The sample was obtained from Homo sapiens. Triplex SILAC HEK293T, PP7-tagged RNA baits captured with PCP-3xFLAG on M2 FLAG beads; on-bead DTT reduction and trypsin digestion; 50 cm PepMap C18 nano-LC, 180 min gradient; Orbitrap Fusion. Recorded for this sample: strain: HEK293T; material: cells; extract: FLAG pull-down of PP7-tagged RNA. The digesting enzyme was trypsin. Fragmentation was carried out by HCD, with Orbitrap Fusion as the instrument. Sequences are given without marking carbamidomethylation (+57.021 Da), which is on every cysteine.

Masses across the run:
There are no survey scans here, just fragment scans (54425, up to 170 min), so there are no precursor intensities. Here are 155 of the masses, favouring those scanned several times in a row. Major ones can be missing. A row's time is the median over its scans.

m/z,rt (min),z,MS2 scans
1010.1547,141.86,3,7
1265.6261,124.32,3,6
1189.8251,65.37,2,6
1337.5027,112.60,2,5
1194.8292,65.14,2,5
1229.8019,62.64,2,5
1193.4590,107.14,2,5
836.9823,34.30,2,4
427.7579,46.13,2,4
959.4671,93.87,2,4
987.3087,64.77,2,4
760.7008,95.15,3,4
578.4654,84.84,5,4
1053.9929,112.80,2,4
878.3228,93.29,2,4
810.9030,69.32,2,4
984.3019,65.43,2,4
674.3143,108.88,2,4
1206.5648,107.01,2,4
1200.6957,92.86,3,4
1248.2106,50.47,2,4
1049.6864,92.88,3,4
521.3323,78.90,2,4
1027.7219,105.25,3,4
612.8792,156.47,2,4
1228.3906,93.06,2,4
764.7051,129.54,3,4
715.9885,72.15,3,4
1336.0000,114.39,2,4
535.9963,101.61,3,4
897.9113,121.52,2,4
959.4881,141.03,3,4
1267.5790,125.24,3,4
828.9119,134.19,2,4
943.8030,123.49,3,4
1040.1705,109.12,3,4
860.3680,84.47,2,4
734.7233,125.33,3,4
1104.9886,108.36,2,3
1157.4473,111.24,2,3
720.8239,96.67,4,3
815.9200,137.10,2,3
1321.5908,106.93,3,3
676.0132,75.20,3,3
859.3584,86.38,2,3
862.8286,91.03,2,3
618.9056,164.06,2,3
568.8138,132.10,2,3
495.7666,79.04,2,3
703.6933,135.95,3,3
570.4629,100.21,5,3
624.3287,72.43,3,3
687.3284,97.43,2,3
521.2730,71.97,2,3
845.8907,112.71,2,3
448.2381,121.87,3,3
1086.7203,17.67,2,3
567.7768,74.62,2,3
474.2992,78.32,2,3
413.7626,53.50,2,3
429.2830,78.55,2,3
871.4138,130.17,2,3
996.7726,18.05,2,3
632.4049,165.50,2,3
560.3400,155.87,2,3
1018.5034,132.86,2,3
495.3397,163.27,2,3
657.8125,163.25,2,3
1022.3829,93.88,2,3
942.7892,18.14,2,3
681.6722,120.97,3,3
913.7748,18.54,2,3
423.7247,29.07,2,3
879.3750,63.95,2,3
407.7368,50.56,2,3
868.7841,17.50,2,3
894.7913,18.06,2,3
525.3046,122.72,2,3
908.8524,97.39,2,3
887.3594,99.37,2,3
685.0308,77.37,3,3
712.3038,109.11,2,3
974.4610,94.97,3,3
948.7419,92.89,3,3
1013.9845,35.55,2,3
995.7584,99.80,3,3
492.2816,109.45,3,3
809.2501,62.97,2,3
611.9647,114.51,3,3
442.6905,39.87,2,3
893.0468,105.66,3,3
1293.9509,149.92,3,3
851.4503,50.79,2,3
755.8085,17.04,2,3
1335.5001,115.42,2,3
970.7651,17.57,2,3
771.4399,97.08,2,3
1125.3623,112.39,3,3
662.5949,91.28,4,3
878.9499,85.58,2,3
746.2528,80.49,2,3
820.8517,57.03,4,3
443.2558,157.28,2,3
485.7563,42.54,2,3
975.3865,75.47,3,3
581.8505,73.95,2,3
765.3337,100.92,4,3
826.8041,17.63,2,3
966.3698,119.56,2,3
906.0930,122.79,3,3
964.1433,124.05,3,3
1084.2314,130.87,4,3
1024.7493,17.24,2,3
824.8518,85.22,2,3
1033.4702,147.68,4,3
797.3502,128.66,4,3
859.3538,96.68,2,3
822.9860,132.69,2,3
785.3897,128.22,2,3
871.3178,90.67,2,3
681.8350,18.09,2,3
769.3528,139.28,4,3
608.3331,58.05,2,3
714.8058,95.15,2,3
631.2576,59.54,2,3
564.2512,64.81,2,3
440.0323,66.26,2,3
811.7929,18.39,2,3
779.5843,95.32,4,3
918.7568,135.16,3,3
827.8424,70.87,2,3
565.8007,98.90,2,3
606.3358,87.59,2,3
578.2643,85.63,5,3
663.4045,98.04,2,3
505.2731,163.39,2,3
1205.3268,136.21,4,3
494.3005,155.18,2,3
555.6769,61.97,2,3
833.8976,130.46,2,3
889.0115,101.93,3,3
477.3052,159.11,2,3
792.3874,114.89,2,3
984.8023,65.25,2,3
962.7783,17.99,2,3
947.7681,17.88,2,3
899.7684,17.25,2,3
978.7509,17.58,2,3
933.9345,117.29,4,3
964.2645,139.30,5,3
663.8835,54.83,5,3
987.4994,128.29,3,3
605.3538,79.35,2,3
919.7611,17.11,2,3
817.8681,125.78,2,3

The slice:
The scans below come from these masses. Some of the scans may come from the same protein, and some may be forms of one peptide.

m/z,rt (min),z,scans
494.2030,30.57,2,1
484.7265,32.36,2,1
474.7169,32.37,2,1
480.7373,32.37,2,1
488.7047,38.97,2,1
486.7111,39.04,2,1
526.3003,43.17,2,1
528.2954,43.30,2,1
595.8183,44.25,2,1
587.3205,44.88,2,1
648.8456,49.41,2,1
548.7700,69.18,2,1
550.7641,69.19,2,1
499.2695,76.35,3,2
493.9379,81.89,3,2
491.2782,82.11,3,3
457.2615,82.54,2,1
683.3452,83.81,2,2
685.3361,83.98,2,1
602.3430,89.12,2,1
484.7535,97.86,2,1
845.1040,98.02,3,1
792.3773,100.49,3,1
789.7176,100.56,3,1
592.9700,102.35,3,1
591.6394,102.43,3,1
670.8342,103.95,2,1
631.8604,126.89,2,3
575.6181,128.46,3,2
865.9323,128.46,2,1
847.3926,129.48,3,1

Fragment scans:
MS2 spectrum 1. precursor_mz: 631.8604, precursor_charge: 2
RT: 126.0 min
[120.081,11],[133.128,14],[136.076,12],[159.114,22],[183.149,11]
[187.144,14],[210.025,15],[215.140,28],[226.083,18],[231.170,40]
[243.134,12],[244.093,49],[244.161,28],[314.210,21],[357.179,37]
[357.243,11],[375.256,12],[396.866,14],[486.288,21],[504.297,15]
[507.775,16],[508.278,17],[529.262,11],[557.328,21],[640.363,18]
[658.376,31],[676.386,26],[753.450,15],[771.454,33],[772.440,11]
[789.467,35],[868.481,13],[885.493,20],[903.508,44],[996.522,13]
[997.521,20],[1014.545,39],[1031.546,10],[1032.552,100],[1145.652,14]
Fragment ions: 187.144 int TI-CO, 215.140 int TI, 226.083 int NE-H2O, 231.170 y2, 243.134 int LE, 244.093 int NE, 244.161 b2-H2O, 357.179 int INE, 357.243 b3-H2O, 375.256 b3, 486.288 b4-H2O, 504.297 b4, 507.775 b9-H2O++, 508.278 b9-H2O++ isotope, 557.328 b5-H2O, 658.376 b6-H2O, 676.386 b6, 771.454 b7-H2O, 772.440 b7-NH3, 789.467 b7, 885.493 b8-H2O, 903.508 b8, 1014.545 b9-H2O, 1032.552 b9
Shortlist:
1. EK[+4.0251]LEATINELV (0.99)
Protein: Thioredoxin (TXN, P10599)

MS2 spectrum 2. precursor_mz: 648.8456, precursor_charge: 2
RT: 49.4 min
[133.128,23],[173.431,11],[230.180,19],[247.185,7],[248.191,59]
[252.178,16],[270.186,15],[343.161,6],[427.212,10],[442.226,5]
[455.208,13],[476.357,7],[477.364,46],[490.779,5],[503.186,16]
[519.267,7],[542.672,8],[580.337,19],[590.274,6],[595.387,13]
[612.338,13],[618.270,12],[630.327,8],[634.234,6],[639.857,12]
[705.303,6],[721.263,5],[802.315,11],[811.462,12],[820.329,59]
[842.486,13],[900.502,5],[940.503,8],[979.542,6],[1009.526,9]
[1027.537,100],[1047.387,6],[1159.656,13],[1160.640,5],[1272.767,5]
Fragment ions: 133.128 y1-H2O, 230.180 y2-H2O, 248.191 y2, 427.212 a4, 455.208 b4, 477.364 y4, 503.186 int HYSD, 590.274 a5, 618.270 b5, 705.303 b6, 802.315 b7-H2O, 820.329 b7, 842.486 y7, 979.542 y8
Shortlist:
1. VSMHYSDPK[+4.0251]PK[+4.0251] (0.99)
Protein: RNA-binding protein 10 (RBM10, P98175)

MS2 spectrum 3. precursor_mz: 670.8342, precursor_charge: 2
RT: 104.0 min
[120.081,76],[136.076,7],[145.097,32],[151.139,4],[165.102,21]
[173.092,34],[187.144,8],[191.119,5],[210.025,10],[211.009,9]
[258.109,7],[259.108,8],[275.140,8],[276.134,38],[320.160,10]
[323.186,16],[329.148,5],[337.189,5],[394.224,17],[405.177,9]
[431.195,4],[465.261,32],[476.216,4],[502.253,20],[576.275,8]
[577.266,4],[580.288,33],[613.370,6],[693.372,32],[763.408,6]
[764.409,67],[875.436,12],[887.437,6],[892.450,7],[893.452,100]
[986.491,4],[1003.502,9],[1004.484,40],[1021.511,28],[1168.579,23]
Fragment ions: 120.081 imm. F, 145.097 a2, 151.139 y1, 173.092 b2, 258.109 int QE, 276.134 int FQ, 320.160 b3, 323.186 y3, 329.148 int QEA, 394.224 y4, 405.177 int FQE, 431.195 b4-NH3, 465.261 y5, 476.216 int AFQE, 502.253 y10-H2O++, 576.275 y11-NH3++, 577.266 b5, 580.288 y6, 693.372 y7, 764.409 y8, 875.436 y9-H2O, 893.452 y9, 1003.502 y10-H2O, 1004.484 y10-NH3, 1021.511 y10, 1168.579 y11
Shortlist:
1. TAFQEALDAAGDK[+4.0251] (0.99)
Protein: Thioredoxin (TXN, P10599)

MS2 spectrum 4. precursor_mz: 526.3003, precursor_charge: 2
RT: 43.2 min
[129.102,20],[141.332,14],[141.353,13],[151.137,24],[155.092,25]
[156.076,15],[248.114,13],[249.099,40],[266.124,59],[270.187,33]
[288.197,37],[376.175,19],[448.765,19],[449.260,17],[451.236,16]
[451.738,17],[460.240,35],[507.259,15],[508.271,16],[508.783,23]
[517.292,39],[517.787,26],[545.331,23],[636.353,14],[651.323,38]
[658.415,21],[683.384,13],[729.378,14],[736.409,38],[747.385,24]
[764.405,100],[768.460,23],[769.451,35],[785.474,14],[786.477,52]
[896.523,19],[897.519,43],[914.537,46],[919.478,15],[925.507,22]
Fragment ions: 151.137 y1, 248.114 b2-H2O, 249.099 b2-NH3, 266.124 b2, 270.187 y2-H2O, 288.197 y2, 376.175 b3-H2O, 448.765 y8-H2O++, 449.260 y8-NH3++, 451.236 b8++, 451.738 b8++ isotope, 517.292 prec-H2O++, 517.787 prec-NH3++, 545.331 y5, 651.323 b6, 658.415 y6, 736.409 a7, 747.385 b7-NH3, 764.405 b7, 768.460 y7-H2O, 769.451 y7-NH3, 786.477 y7, 896.523 y8-H2O, 897.519 y8-NH3, 914.537 y8
Shortlist:
1. HQQLSGLHK[+4.0251] (0.99)
Protein: RNA-binding protein 10 (RBM10, P98175)

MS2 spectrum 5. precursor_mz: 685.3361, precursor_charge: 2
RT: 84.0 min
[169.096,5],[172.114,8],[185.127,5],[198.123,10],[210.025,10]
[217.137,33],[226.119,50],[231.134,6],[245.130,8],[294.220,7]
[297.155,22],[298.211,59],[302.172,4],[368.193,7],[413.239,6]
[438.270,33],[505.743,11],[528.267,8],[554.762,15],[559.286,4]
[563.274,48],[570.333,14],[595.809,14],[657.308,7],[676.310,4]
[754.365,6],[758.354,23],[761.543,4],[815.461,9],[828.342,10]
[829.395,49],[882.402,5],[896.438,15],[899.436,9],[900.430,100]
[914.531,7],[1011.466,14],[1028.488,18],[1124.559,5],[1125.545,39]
Fragment ions: 185.127 y1, 198.123 int PQ-CO, 217.137 a2, 226.119 int PQ, 245.130 b2, 297.155 int PQA, 298.211 y2, 368.193 int PQAA, 413.239 y3, 505.743 y9-H2O++, 528.267 y4, 554.762 y10-NH3++, 563.274 y10++, 657.308 y5, 758.354 y6, 829.395 y7, 900.430 y8, 1011.466 y9-NH3, 1028.488 y9, 1125.545 y10
Shortlist:
1. MLPQAATEDDIR[+10.0083] (0.99)
Protein: RNA-binding protein 10 (RBM10, P98175)

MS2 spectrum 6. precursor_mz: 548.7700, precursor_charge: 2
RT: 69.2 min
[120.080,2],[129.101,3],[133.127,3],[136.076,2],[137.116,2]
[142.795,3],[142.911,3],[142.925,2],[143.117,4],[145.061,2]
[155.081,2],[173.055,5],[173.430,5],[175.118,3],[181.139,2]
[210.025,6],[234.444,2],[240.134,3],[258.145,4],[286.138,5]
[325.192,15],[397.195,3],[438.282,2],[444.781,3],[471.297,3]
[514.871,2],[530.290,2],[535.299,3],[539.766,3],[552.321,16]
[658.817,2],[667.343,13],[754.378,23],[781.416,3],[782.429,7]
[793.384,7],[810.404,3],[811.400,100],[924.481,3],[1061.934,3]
Fragment ions: 145.061 a2, 173.055 b2, 181.139 y1, 258.145 a3, 286.138 b3, 325.192 y3, 397.195 y8-H2O++, 438.282 y4, 535.299 y5-NH3, 539.766 prec-H2O++, 552.321 y5, 667.343 y6, 754.378 y7, 793.384 y8-H2O, 811.400 y8, 924.481 y9
Shortlist:
1. DGLGSDNIGSR[+6.0201] (0.99)
Protein: RNA-binding protein 10 (RBM10, P98175)

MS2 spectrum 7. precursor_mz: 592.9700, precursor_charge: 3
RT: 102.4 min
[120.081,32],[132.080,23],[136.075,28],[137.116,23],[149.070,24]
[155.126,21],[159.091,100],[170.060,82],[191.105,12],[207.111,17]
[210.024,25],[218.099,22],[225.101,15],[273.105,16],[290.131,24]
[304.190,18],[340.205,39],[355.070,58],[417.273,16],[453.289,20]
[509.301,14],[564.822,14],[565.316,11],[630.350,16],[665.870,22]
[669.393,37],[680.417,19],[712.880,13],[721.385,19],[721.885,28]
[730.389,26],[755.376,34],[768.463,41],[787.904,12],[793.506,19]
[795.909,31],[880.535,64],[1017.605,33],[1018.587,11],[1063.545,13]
Fragment ions: 137.116 y1-H2O, 155.126 y1, 159.091 imm. W, 290.131 a2, 340.205 y3, 453.289 y4, 509.301 y9++, 564.822 y10-NH3++, 630.350 y11++, 665.870 y12++, 680.417 y6, 721.385 y13-H2O++, 721.885 y13-NH3++, 730.389 y13++, 793.506 y7, 795.909 y14++, 880.535 y8, 1017.605 y9
Shortlist:
1. WMEANQHSLNILGQK[+8.0142] (0.99)
Protein: RNA-binding protein 10 (RBM10, P98175)

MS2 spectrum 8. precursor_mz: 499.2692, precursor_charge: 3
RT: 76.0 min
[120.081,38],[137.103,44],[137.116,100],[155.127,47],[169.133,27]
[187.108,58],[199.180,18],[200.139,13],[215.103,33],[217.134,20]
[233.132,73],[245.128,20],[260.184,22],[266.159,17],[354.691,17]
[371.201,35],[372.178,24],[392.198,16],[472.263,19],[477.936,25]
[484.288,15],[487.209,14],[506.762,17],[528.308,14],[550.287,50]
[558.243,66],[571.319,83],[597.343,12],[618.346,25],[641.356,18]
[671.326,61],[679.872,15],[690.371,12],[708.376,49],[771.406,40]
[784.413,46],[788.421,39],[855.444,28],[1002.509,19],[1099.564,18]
Fragment ions: 120.081 imm. F, 137.116 y1-H2O, 155.127 y1, 217.134 int PF-CO, 233.132 a2, 245.128 int PF, 266.159 y2-H2O, 354.691 y6++, 371.201 y3, 392.198 int PFF, 477.936 prec-CH4SO+++, 484.288 y4, 506.762 b8++, 528.308 int K[+8.0142]PFF, 550.287 y9++, 571.319 y5, 618.346 y10++, 641.356 b5, 690.371 y6-H2O, 708.376 y6, 771.406 b6-NH3, 788.421 b6, 855.444 y7, 1002.509 y8, 1099.564 y9
Shortlist:
1. M[+15.9949]IK[+8.0142]PFFHSLSEK[+8.0142] (0.99)
Protein: Thioredoxin (TXN, P10599)

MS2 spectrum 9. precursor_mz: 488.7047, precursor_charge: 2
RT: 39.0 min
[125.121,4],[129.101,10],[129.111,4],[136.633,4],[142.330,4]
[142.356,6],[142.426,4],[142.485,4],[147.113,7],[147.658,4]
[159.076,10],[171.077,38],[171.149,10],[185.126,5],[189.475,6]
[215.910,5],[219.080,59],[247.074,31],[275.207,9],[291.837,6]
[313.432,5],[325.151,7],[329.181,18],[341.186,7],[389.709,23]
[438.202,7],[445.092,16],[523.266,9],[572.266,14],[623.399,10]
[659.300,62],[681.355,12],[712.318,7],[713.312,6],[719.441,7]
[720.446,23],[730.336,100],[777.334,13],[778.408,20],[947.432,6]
Fragment ions: 159.076 int AS, 185.126 y1, 219.080 a2, 247.074 b2, 329.181 y3, 572.266 y5, 659.300 y6, 712.318 y7-H2O, 713.312 y7-NH3, 730.336 y7
Shortlist:
1. DMASNEGSR[+10.0083] (0.99)
Protein: RNA-binding protein 10 (RBM10, P98175)

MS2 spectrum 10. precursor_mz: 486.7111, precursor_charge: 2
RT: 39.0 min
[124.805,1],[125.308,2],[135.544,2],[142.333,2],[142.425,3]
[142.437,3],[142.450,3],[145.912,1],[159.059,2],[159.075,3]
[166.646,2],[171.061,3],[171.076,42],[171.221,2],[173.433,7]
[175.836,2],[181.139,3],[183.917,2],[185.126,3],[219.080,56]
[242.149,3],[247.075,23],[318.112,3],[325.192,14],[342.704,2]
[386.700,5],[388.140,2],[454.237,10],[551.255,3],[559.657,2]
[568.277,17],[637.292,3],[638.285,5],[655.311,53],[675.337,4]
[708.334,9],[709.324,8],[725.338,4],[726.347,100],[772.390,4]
Compared with scan 9, the neutral mass is about 3.99 Da lighter. Recurring here: scan 9's b2. Shifted by that mass: that scan's y1 to 181.139, y3 to 325.192, y5 to 568.277, y6 to 655.311, y7 to 726.347.
Fragment ions: 159.075 int AS, 181.139 y1, 219.080 a2, 247.075 b2, 318.112 b3, 325.192 y3, 454.237 y4, 551.255 y5-NH3, 568.277 y5, 638.285 y6-NH3, 655.311 y6, 708.334 y7-H2O, 709.324 y7-NH3, 726.347 y7
Shortlist:
1. DMASNEGSR[+6.0201] (0.99)
Protein: RNA-binding protein 10 (RBM10, P98175)

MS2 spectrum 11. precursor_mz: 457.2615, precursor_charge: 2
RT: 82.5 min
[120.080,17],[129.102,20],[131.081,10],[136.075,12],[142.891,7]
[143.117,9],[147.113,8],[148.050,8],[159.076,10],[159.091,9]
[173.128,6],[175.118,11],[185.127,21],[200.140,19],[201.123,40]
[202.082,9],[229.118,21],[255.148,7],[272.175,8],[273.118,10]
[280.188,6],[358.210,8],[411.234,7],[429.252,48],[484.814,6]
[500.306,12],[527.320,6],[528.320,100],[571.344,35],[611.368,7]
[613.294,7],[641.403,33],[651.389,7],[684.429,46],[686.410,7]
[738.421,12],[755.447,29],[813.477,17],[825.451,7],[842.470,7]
Fragment ions: 131.081 a2, 159.076 b2, 185.127 y1, 202.082 int SN, 273.118 b3, 429.252 y3, 528.320 y4, 641.403 y5, 738.421 y6-NH3, 755.447 y6, 825.451 y7-NH3, 842.470 y7
Shortlist:
1. ASNIVMLR[+10.0083] (0.99)
Protein: RNA-binding protein 10 (RBM10, P98175)

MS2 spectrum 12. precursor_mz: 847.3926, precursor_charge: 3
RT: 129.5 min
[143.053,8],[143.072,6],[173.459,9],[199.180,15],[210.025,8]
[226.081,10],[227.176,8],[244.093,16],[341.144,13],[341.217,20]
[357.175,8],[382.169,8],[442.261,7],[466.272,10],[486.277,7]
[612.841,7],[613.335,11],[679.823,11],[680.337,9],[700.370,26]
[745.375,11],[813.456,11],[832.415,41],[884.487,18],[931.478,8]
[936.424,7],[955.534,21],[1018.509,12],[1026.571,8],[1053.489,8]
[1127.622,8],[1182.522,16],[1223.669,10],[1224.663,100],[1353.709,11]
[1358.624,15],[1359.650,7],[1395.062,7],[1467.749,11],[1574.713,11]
Fragment ions: 244.093 int GAD, 341.144 int PGAD, 486.277 y4, 679.823 y13++, 745.375 y6, 832.415 y7, 931.478 y8, 1018.509 y9, 1053.489 b12, 1182.522 b13, 1358.624 y13
Shortlist:
1. GDPTGAGPEASLEPGADSVSMQAFSR[+6.0201] (0.90)
Protein: RNA-binding protein 10 (RBM10, P98175)

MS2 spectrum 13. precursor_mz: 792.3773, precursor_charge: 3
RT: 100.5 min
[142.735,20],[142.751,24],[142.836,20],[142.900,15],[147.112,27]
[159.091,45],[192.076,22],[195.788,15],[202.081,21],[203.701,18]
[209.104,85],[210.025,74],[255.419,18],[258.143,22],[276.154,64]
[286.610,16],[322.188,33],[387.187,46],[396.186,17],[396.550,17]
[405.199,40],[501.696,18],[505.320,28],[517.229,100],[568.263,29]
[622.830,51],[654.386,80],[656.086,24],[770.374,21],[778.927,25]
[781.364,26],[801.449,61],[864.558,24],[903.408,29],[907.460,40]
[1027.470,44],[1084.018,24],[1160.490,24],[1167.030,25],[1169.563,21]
Fragment ions: 209.104 b2, 322.188 b3, 1027.470 y17++, 1084.018 y18++
Shortlist:
1. AHLSENELEALEK[+8.0142]NDMEQMK[+8.0142] (0.30)
Protein: RNA-binding protein 10 (RBM10, P98175), if the peptide is right

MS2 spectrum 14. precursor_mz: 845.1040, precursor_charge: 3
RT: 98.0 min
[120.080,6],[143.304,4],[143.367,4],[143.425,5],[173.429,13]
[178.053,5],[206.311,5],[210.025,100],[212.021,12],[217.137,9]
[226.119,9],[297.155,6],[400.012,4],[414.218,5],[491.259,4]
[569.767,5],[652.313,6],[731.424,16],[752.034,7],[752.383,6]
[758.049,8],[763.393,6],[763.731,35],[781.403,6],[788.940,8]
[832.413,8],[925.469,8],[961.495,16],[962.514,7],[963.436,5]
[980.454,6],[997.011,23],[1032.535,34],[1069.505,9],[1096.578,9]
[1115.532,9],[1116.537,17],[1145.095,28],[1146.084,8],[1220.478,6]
Fragment ions: 217.137 a2, 297.155 int PQA, 731.424 y13++, 763.731 y21+++, 788.940 y14++, 961.495 y17++, 997.011 y18++, 1032.535 y19++, 1096.578 y20++, 1145.095 y21++
Shortlist:
1. MLPQAATEDDIR[+6.0201]GQLQSHGVQAR[+6.0201] (0.90)
Protein: RNA-binding protein 10 (RBM10, P98175)

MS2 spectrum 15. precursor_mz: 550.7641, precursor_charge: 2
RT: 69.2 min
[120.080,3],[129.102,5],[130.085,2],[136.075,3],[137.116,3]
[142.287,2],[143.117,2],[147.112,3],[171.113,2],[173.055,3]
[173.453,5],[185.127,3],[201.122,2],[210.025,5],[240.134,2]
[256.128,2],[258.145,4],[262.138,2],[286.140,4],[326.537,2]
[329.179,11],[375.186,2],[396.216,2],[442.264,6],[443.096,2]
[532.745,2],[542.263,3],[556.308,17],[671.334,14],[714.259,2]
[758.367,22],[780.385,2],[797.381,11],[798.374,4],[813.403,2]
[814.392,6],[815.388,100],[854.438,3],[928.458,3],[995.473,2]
Relative to scan 6, the neutral mass is about 3.99 Da heavier. The peaks in common include that scan's b2 and b3. Shifted by that mass: scan 6's y1 to 185.127, y3 to 329.179, y4 to 442.264, y5 to 556.308, y6 to 671.334.
Fragment ions: 143.117 int GL-CO, 171.113 int GL, 173.055 b2, 185.127 y1, 258.145 a3, 286.140 b3, 329.179 y3, 442.264 y4, 556.308 y5, 671.334 y6, 758.367 y7, 797.381 y8-H2O, 815.388 y8
Shortlist:
1. DGLGSDNIGSR[+10.0083] (0.99)
Protein: RNA-binding protein 10 (RBM10, P98175)

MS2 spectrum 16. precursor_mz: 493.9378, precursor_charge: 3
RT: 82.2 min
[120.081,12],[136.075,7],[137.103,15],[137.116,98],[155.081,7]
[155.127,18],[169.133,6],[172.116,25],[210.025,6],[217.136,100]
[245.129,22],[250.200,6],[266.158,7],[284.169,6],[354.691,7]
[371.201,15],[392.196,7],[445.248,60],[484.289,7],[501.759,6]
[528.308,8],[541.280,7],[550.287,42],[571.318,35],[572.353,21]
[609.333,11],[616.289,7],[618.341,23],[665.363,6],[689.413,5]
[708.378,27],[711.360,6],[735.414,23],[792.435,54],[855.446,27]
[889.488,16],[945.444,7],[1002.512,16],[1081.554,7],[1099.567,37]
Compared with scan 8, this peptide measures about 15.99 Da lighter. Recurring here: scan 8's y5, y6, y6++, y7, y8, y9, y9++ and y10++.
Fragment ions: 120.081 imm. F, 137.116 y1-H2O, 155.127 y1, 217.136 a2, 245.129 b2, 250.200 int IK[+8.0142], 266.158 y2-H2O, 284.169 y2, 354.691 y6++, 371.201 y3, 392.196 int PFF, 484.289 y4, 501.759 y8++, 528.308 int K[+8.0142]PFF, 541.280 y9-H2O++, 550.287 y9++, 571.318 y5, 609.333 y10-H2O++, 616.289 int PFFHS, 618.341 y10++, 708.378 y6, 855.446 y7, 1002.512 y8, 1081.554 y9-H2O, 1099.567 y9
Shortlist:
1. MIK[+8.0142]PFFHSLSEK[+8.0142] (0.99)
Protein: Thioredoxin (TXN, P10599)

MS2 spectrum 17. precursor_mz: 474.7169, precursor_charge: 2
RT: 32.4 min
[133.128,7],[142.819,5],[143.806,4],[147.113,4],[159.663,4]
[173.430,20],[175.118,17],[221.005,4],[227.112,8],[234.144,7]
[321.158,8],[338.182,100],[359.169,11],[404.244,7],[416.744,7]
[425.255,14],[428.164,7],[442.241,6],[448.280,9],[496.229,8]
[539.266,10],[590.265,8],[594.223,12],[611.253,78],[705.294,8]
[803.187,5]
Fragment ions: 175.118 y1, 227.112 b2-NH3, 321.158 y2-NH3, 338.182 y2, 359.169 b3, 496.229 b4, 590.265 y4, 594.223 b5-NH3, 611.253 b5, 705.294 y5
Shortlist:
1. SRDHDYR (0.99)
Protein: RNA-binding protein 10 (RBM10, P98175)

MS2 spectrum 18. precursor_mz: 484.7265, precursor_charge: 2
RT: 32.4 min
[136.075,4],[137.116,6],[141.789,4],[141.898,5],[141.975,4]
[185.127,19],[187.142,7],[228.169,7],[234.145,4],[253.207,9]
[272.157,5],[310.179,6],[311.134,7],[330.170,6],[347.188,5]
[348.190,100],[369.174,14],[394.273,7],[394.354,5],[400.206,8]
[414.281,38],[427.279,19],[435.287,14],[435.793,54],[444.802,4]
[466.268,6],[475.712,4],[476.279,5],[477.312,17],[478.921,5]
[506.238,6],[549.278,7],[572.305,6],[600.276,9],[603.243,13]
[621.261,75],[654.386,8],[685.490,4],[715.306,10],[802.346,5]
Fragment ions: 136.075 imm. Y, 185.127 y1, 311.134 b5++, 348.190 y2, 369.174 b3, 506.238 b4, 600.276 y4, 621.261 b5, 715.306 y5
Shortlist:
1. SR[+10.0083]DHDYR[+10.0083] (0.98)
Protein: RNA-binding protein 10 (RBM10, P98175)

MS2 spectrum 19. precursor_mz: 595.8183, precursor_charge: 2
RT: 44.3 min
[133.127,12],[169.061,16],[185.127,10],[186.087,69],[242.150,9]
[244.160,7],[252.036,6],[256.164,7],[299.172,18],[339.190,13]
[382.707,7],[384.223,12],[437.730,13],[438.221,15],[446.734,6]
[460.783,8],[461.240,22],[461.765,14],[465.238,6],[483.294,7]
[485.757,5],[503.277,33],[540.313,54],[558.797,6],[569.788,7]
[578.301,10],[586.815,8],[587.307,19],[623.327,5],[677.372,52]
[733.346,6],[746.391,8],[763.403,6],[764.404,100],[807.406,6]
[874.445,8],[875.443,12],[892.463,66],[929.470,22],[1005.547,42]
Fragment ions: 169.061 b2-NH3, 185.127 y1, 186.087 b2, 242.150 int QL, 256.164 y2, 299.172 b3, 339.190 y6++, 382.707 y7++, 384.223 y3, 437.730 y8-H2O++, 438.221 y8-NH3++, 446.734 y8++, 483.294 y4, 503.277 y9++, 540.313 y5, 558.797 y10-NH3++, 586.815 prec-H2O++, 587.307 prec-NH3++, 677.372 y6, 746.391 y7-H2O, 764.404 y7, 807.406 b8, 874.445 y8-H2O, 875.443 y8-NH3, 892.463 y8, 1005.547 y9
Shortlist:
1. GQLQSHGVQAR[+10.0083] (0.99)
Protein: RNA-binding protein 10 (RBM10, P98175)

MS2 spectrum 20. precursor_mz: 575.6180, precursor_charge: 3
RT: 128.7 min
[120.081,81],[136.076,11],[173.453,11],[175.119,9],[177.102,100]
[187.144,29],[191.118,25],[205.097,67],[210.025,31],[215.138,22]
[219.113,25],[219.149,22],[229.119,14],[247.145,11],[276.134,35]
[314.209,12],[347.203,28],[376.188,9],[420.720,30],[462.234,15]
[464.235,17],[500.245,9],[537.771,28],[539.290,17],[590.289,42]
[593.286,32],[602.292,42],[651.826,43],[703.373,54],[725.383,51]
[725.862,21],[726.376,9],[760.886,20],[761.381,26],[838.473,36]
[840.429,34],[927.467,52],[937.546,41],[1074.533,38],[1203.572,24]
Fragment ions: 120.081 imm. F, 175.119 y1, 177.102 a2, 191.118 int FA-CO, 205.097 b2, 219.113 int FA, 219.149 int FV-CO, 229.119 int VE, 247.145 int FV, 276.134 b3, 347.203 y3, 376.188 int FVE, 420.720 y7++, 462.234 y4, 464.235 y8++, 537.771 y9++, 590.289 y5, 593.286 y10-H2O++, 602.292 y10++, 651.826 y11++, 703.373 y6, 760.886 y13++, 761.381 y13++ isotope, 840.429 y7, 927.467 y8, 1074.533 y9, 1203.572 y10
Shortlist:
1. GFAFVEFSHLQDATR (0.99)
Protein: RNA-binding protein 10 (RBM10, P98175)

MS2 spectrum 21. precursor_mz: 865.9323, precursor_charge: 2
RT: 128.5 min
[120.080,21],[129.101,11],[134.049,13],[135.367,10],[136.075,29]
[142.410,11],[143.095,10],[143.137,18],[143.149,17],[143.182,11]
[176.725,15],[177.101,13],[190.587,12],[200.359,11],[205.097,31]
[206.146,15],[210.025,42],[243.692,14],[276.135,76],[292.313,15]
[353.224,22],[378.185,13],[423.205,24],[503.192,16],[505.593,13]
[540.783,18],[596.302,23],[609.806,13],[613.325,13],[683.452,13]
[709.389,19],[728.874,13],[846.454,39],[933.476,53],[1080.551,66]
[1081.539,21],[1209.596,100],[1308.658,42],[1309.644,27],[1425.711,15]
Compared with scan 20, this peptide measures about 6.02 Da heavier. Recurring here: that scan's b2 and b3. Moved by the same mass: scan 20's y3 to 353.224, y5 to 596.302, y6 to 709.389, y7 to 846.454, y8 to 933.476.
Fragment ions: 120.080 imm. F, 177.101 a2, 205.097 b2, 276.135 b3, 353.224 y3, 423.205 b4, 540.783 y9++, 596.302 y5, 709.389 y6, 846.454 y7, 933.476 y8, 1080.551 y9, 1209.596 y10, 1308.658 y11
Shortlist:
1. GFAFVEFSHLQDATR[+6.0201] (0.99)
Protein: RNA-binding protein 10 (RBM10, P98175)

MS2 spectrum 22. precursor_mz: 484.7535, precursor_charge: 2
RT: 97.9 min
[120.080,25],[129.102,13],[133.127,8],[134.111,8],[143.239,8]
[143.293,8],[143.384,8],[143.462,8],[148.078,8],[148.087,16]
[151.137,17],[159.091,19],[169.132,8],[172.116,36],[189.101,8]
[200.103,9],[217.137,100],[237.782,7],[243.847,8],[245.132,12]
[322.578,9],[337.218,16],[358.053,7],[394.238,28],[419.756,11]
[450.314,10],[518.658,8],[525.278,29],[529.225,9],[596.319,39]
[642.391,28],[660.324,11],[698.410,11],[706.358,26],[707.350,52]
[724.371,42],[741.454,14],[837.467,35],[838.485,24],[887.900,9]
Fragment ions: 133.127 y1-H2O, 134.111 y1-NH3, 151.137 y1, 159.091 imm. W, 200.103 int QA, 217.137 a2, 245.132 b2, 337.218 y2, 394.238 y3, 525.278 y4, 596.319 y5, 707.350 y6-NH3, 724.371 y6, 837.467 y7
Shortlist:
1. MLQAMGWK[+4.0251] (0.99)
Protein: RNA-binding protein 10 (RBM10, P98175)

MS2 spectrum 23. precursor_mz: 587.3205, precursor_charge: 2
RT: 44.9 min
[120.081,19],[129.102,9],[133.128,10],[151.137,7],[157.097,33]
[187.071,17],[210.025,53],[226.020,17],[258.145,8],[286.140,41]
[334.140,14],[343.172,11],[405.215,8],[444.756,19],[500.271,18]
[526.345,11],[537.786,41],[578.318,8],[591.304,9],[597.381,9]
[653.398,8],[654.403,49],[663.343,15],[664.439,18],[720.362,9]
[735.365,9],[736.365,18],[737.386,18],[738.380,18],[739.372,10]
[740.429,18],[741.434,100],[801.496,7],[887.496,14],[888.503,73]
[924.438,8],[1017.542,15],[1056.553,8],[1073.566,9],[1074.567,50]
Fragment ions: 120.081 imm. F, 129.102 a2, 133.128 y1-H2O, 151.137 y1, 157.097 b2, 187.071 int GE, 258.145 a3, 286.140 b3, 334.140 int GEF, 444.756 y8++, 500.271 y9-H2O++, 526.345 y4, 537.786 y10++, 578.318 prec-H2O++, 597.381 y5, 654.403 y6, 741.434 y7, 888.503 y8, 1017.542 y9, 1056.553 y10-H2O, 1074.567 y10
Shortlist:
1. VGEFSGANK[+4.0251]EK[+4.0251] (0.99)
Protein: Thioredoxin (TXN, P10599)

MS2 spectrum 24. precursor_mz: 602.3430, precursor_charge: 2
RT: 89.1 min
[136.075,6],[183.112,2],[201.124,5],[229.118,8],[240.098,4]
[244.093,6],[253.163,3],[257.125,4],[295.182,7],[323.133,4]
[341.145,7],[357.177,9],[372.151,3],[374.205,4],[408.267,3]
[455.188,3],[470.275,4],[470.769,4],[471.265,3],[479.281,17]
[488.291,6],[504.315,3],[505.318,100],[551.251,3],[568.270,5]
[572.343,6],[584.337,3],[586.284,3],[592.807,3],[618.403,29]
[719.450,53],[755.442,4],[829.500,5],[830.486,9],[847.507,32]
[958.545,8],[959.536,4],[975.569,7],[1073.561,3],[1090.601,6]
Fragment ions: 201.124 a2, 229.118 b2, 244.093 int DQ, 253.163 y5++, 257.125 int QQ, 295.182 y3, 357.177 b3, 372.151 int DQQ, 408.267 y4, 479.281 y9-H2O++, 488.291 y9++, 505.318 y5, 568.270 b5-H2O, 586.284 b5, 618.403 y6, 719.450 y7, 829.500 y8-H2O, 830.486 y8-NH3, 847.507 y8, 958.545 y9-NH3, 975.569 y9, 1073.561 y10-NH3, 1090.601 y10
Shortlist:
1. LDQQTLPLGGR[+6.0201] (0.99)
Protein: RNA-binding protein 10 (RBM10, P98175)

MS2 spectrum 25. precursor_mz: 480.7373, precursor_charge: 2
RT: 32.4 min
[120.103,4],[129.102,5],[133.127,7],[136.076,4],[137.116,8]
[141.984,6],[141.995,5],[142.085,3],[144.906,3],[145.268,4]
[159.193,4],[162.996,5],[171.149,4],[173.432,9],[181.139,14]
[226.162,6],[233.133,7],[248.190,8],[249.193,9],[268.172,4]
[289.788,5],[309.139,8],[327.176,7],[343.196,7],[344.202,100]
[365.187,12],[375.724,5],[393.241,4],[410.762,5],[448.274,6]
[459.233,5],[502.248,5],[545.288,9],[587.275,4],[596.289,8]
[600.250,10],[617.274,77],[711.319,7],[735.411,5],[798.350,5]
Fragment ions: 136.076 imm. Y, 181.139 y1, 233.133 b2-NH3, 309.139 b5++, 327.176 y2-NH3, 344.202 y2, 365.187 b3, 459.233 y3, 502.248 b4, 596.289 y4, 600.250 b5-NH3, 617.274 b5, 711.319 y5
Shortlist:
1. SR[+6.0201]DHDYR[+6.0201] (0.99)
Protein: RNA-binding protein 10 (RBM10, P98175)

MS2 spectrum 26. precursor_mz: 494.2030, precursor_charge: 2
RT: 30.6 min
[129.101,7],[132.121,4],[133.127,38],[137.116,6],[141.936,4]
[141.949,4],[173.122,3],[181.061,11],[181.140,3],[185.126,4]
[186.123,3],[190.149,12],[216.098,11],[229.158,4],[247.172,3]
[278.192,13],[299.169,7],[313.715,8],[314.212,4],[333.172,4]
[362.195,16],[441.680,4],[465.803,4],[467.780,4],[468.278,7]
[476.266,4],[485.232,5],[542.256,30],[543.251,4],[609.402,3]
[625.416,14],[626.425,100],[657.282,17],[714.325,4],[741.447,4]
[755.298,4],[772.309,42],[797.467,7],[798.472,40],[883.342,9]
Fragment ions: 185.126 y1, 216.098 b2, 299.169 y2, 441.680 y8-H2O++, 485.232 y4, 542.256 y5, 657.282 y6, 772.309 y7, 883.342 y8-NH3
Shortlist:
1. SQDDGGENR[+10.0083] (0.99)
Protein: RNA-binding protein 10 (RBM10, P98175)

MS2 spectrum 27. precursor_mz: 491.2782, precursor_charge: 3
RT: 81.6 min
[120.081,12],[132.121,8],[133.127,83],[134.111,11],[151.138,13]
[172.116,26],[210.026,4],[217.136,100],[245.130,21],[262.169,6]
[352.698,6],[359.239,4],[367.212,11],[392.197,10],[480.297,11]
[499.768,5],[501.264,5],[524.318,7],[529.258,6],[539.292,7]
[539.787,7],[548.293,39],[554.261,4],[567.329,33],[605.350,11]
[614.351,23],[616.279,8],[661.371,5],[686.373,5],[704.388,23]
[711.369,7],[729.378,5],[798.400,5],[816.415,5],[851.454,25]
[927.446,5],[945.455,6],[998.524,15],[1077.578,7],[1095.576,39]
Fragment ions: 120.081 imm. F, 133.127 y1-H2O, 134.111 y1-NH3, 151.138 y1, 217.136 a2, 245.130 b2, 262.169 y2-H2O, 352.698 y6++, 359.239 b3-H2O, 367.212 y3, 392.197 int PFF, 480.297 y4, 499.768 y8++, 524.318 int K[+4.0251]PFF, 529.258 int PFFH, 539.292 y9-H2O++, 548.293 y9++, 567.329 y5, 605.350 y10-H2O++, 614.351 y10++, 686.373 y6-H2O, 704.388 y6, 851.454 y7, 998.524 y8, 1095.576 y9
Shortlist:
1. MIK[+4.0251]PFFHSLSEK[+4.0251] (0.99)
Protein: Thioredoxin (TXN, P10599)

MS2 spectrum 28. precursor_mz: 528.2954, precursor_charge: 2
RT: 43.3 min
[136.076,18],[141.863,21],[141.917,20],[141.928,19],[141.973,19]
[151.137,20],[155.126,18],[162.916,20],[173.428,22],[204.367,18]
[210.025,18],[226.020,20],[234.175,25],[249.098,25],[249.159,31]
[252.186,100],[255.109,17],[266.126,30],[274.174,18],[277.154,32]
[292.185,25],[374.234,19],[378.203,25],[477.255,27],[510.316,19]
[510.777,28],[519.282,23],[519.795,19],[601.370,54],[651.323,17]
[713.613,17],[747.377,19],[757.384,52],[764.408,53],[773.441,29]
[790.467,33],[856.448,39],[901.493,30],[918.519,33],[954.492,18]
Compared with scan 4, the neutral mass is about 3.99 Da heavier. Recurring here: scan 4's b2, b6 and b7. Moved by the same mass: scan 4's y1 to 155.126, y2 to 292.185, y7 to 790.467, y8 to 918.519.
Fragment ions: 155.126 y1, 249.098 b2-NH3, 266.126 b2, 274.174 y2-H2O, 292.185 y2, 519.282 prec-H2O++, 651.323 b6, 747.377 b7-NH3, 764.408 b7, 773.441 y7-NH3, 790.467 y7, 901.493 y8-NH3, 918.519 y8
Shortlist:
1. HQQLSGLHK[+8.0142] (0.99)
Protein: RNA-binding protein 10 (RBM10, P98175)

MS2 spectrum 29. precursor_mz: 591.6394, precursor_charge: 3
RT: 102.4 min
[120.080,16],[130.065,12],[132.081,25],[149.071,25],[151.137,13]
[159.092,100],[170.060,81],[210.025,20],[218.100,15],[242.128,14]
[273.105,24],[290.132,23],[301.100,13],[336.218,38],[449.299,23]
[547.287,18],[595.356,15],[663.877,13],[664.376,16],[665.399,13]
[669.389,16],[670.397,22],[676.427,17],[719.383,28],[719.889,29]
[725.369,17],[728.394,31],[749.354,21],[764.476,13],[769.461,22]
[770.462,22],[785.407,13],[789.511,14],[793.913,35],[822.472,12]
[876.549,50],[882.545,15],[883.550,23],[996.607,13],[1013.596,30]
Relative to scan 7, this peptide measures about 3.99 Da lighter. Moved by the same mass: that scan's y1 to 151.137, y3 to 336.218, y4 to 449.299, y6 to 676.427, y7 to 789.511.
Fragment ions: 151.137 y1, 159.092 imm. W, 290.132 a2, 336.218 y3, 449.299 y4, 663.877 y12++, 664.376 y12++ isotope, 676.427 y6, 719.383 y13-H2O++, 719.889 y13-NH3++, 728.394 y13++, 785.407 y14-NH3++, 789.511 y7, 793.913 y14++, 876.549 y8, 1013.596 y9
Shortlist:
1. WMEANQHSLNILGQK[+4.0251] (0.99)
Protein: RNA-binding protein 10 (RBM10, P98175)

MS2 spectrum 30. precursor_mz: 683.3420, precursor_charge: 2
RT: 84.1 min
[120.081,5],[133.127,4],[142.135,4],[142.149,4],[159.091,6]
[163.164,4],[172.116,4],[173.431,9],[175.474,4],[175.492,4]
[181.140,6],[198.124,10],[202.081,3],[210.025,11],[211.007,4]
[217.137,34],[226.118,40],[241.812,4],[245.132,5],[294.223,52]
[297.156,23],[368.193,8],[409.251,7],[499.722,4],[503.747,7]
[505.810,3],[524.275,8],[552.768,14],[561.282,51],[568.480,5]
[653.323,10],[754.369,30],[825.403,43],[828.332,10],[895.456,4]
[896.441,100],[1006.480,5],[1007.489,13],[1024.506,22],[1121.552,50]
Against scan 5, this peptide measures about 3.99 Da lighter. The peaks in common include that scan's b2. Moved by the same mass: scan 5's y1 to 181.140, y2 to 294.223, y3 to 409.251, y4 to 524.275, y5 to 653.323.
Fragment ions: 181.140 y1, 198.124 int PQ-CO, 217.137 a2, 226.118 int PQ, 245.132 b2, 294.223 y2, 297.156 int PQA, 368.193 int PQAA, 409.251 y3, 503.747 y9-H2O++, 524.275 y4, 552.768 y10-NH3++, 561.282 y10++, 653.323 y5, 754.369 y6, 825.403 y7, 896.441 y8, 1006.480 y9-H2O, 1007.489 y9-NH3, 1024.506 y9, 1121.552 y10
Shortlist:
1. MLPQAATEDDIR[+6.0201] (0.99)
Protein: RNA-binding protein 10 (RBM10, P98175)

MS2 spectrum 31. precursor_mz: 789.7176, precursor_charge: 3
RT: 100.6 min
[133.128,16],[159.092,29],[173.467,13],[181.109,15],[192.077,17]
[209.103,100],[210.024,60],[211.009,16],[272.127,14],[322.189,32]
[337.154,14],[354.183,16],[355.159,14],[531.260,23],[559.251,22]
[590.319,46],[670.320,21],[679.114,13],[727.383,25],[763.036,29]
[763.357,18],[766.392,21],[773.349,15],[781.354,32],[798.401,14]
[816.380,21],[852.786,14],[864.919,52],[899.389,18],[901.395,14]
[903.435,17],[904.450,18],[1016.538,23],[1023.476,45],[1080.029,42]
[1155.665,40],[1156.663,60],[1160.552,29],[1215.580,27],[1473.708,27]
Fragment ions: 133.128 y1-H2O, 181.109 a2, 209.103 b2, 322.189 b3, 670.320 y5, 781.354 b7, 899.389 y7, 1023.476 b9, 1080.029 y18++, 1160.552 y9, 1473.708 y12
Shortlist:
1. AHLSENELEALEK[+4.0251]NDMEQMK[+4.0251] (0.90)
Protein: RNA-binding protein 10 (RBM10, P98175)

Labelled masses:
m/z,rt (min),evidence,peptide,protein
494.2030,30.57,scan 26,SQDDGGENR[+10.0083],RBM10
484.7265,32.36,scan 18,SR[+10.0083]DHDYR[+10.0083],RBM10
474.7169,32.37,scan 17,SRDHDYR,RBM10
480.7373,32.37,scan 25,SR[+6.0201]DHDYR[+6.0201],RBM10
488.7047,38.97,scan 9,DMASNEGSR[+10.0083],RBM10
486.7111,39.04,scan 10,DMASNEGSR[+6.0201],RBM10
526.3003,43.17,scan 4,HQQLSGLHK[+4.0251],RBM10
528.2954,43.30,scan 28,HQQLSGLHK[+8.0142],RBM10
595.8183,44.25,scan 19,GQLQSHGVQAR[+10.0083],RBM10
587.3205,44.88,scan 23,VGEFSGANK[+4.0251]EK[+4.0251],TXN
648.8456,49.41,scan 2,VSMHYSDPK[+4.0251]PK[+4.0251],RBM10
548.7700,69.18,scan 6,DGLGSDNIGSR[+6.0201],RBM10
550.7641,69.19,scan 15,DGLGSDNIGSR[+10.0083],RBM10
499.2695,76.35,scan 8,M[+15.9949]IK[+8.0142]PFFHSLSEK[+8.0142],TXN
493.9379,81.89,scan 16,MIK[+8.0142]PFFHSLSEK[+8.0142],TXN
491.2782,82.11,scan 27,MIK[+4.0251]PFFHSLSEK[+4.0251],TXN
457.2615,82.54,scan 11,ASNIVMLR[+10.0083],RBM10
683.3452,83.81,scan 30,MLPQAATEDDIR[+6.0201],RBM10
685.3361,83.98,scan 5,MLPQAATEDDIR[+10.0083],RBM10
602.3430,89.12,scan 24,LDQQTLPLGGR[+6.0201],RBM10
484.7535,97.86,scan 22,MLQAMGWK[+4.0251],RBM10
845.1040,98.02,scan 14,MLPQAATEDDIR[+6.0201]GQLQSHGVQAR[+6.0201],RBM10
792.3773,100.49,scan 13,AHLSENELEALEK[+8.0142]NDMEQMK[+8.0142] (only a guess),"RBM10, if the peptide is right"
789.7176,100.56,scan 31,AHLSENELEALEK[+4.0251]NDMEQMK[+4.0251],RBM10
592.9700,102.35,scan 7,WMEANQHSLNILGQK[+8.0142],RBM10
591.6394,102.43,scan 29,WMEANQHSLNILGQK[+4.0251],RBM10
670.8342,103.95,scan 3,TAFQEALDAAGDK[+4.0251],TXN
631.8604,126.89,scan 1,EK[+4.0251]LEATINELV,TXN
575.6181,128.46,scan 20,GFAFVEFSHLQDATR,RBM10
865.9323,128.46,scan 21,GFAFVEFSHLQDATR[+6.0201],RBM10
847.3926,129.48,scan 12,GDPTGAGPEASLEPGADSVSMQAFSR[+6.0201],RBM10

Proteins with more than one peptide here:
- Scans 1, 3, 8, 16, 23 and 27: 4 peptides of Thioredoxin (TXN, P10599). These scans cover residues 9-21, 37-48 and 86-105 of its 105 residues.
- Scans 2, 4, 5, 6, 7, 9, 10, 11, 12, 14, 15, 17, 18, 19, 20, 21, 22, 24, 25, 26, 28, 29, 30 and 31: 16 peptides of RNA-binding protein 10 (RBM10, P98175). These scans cover residues 22-37, 127-157, 172-212, 253-263, 388-396, 473-498, 777-785, 794-813 and 854-872 of its 930 residues. Scan 13 may belong here too.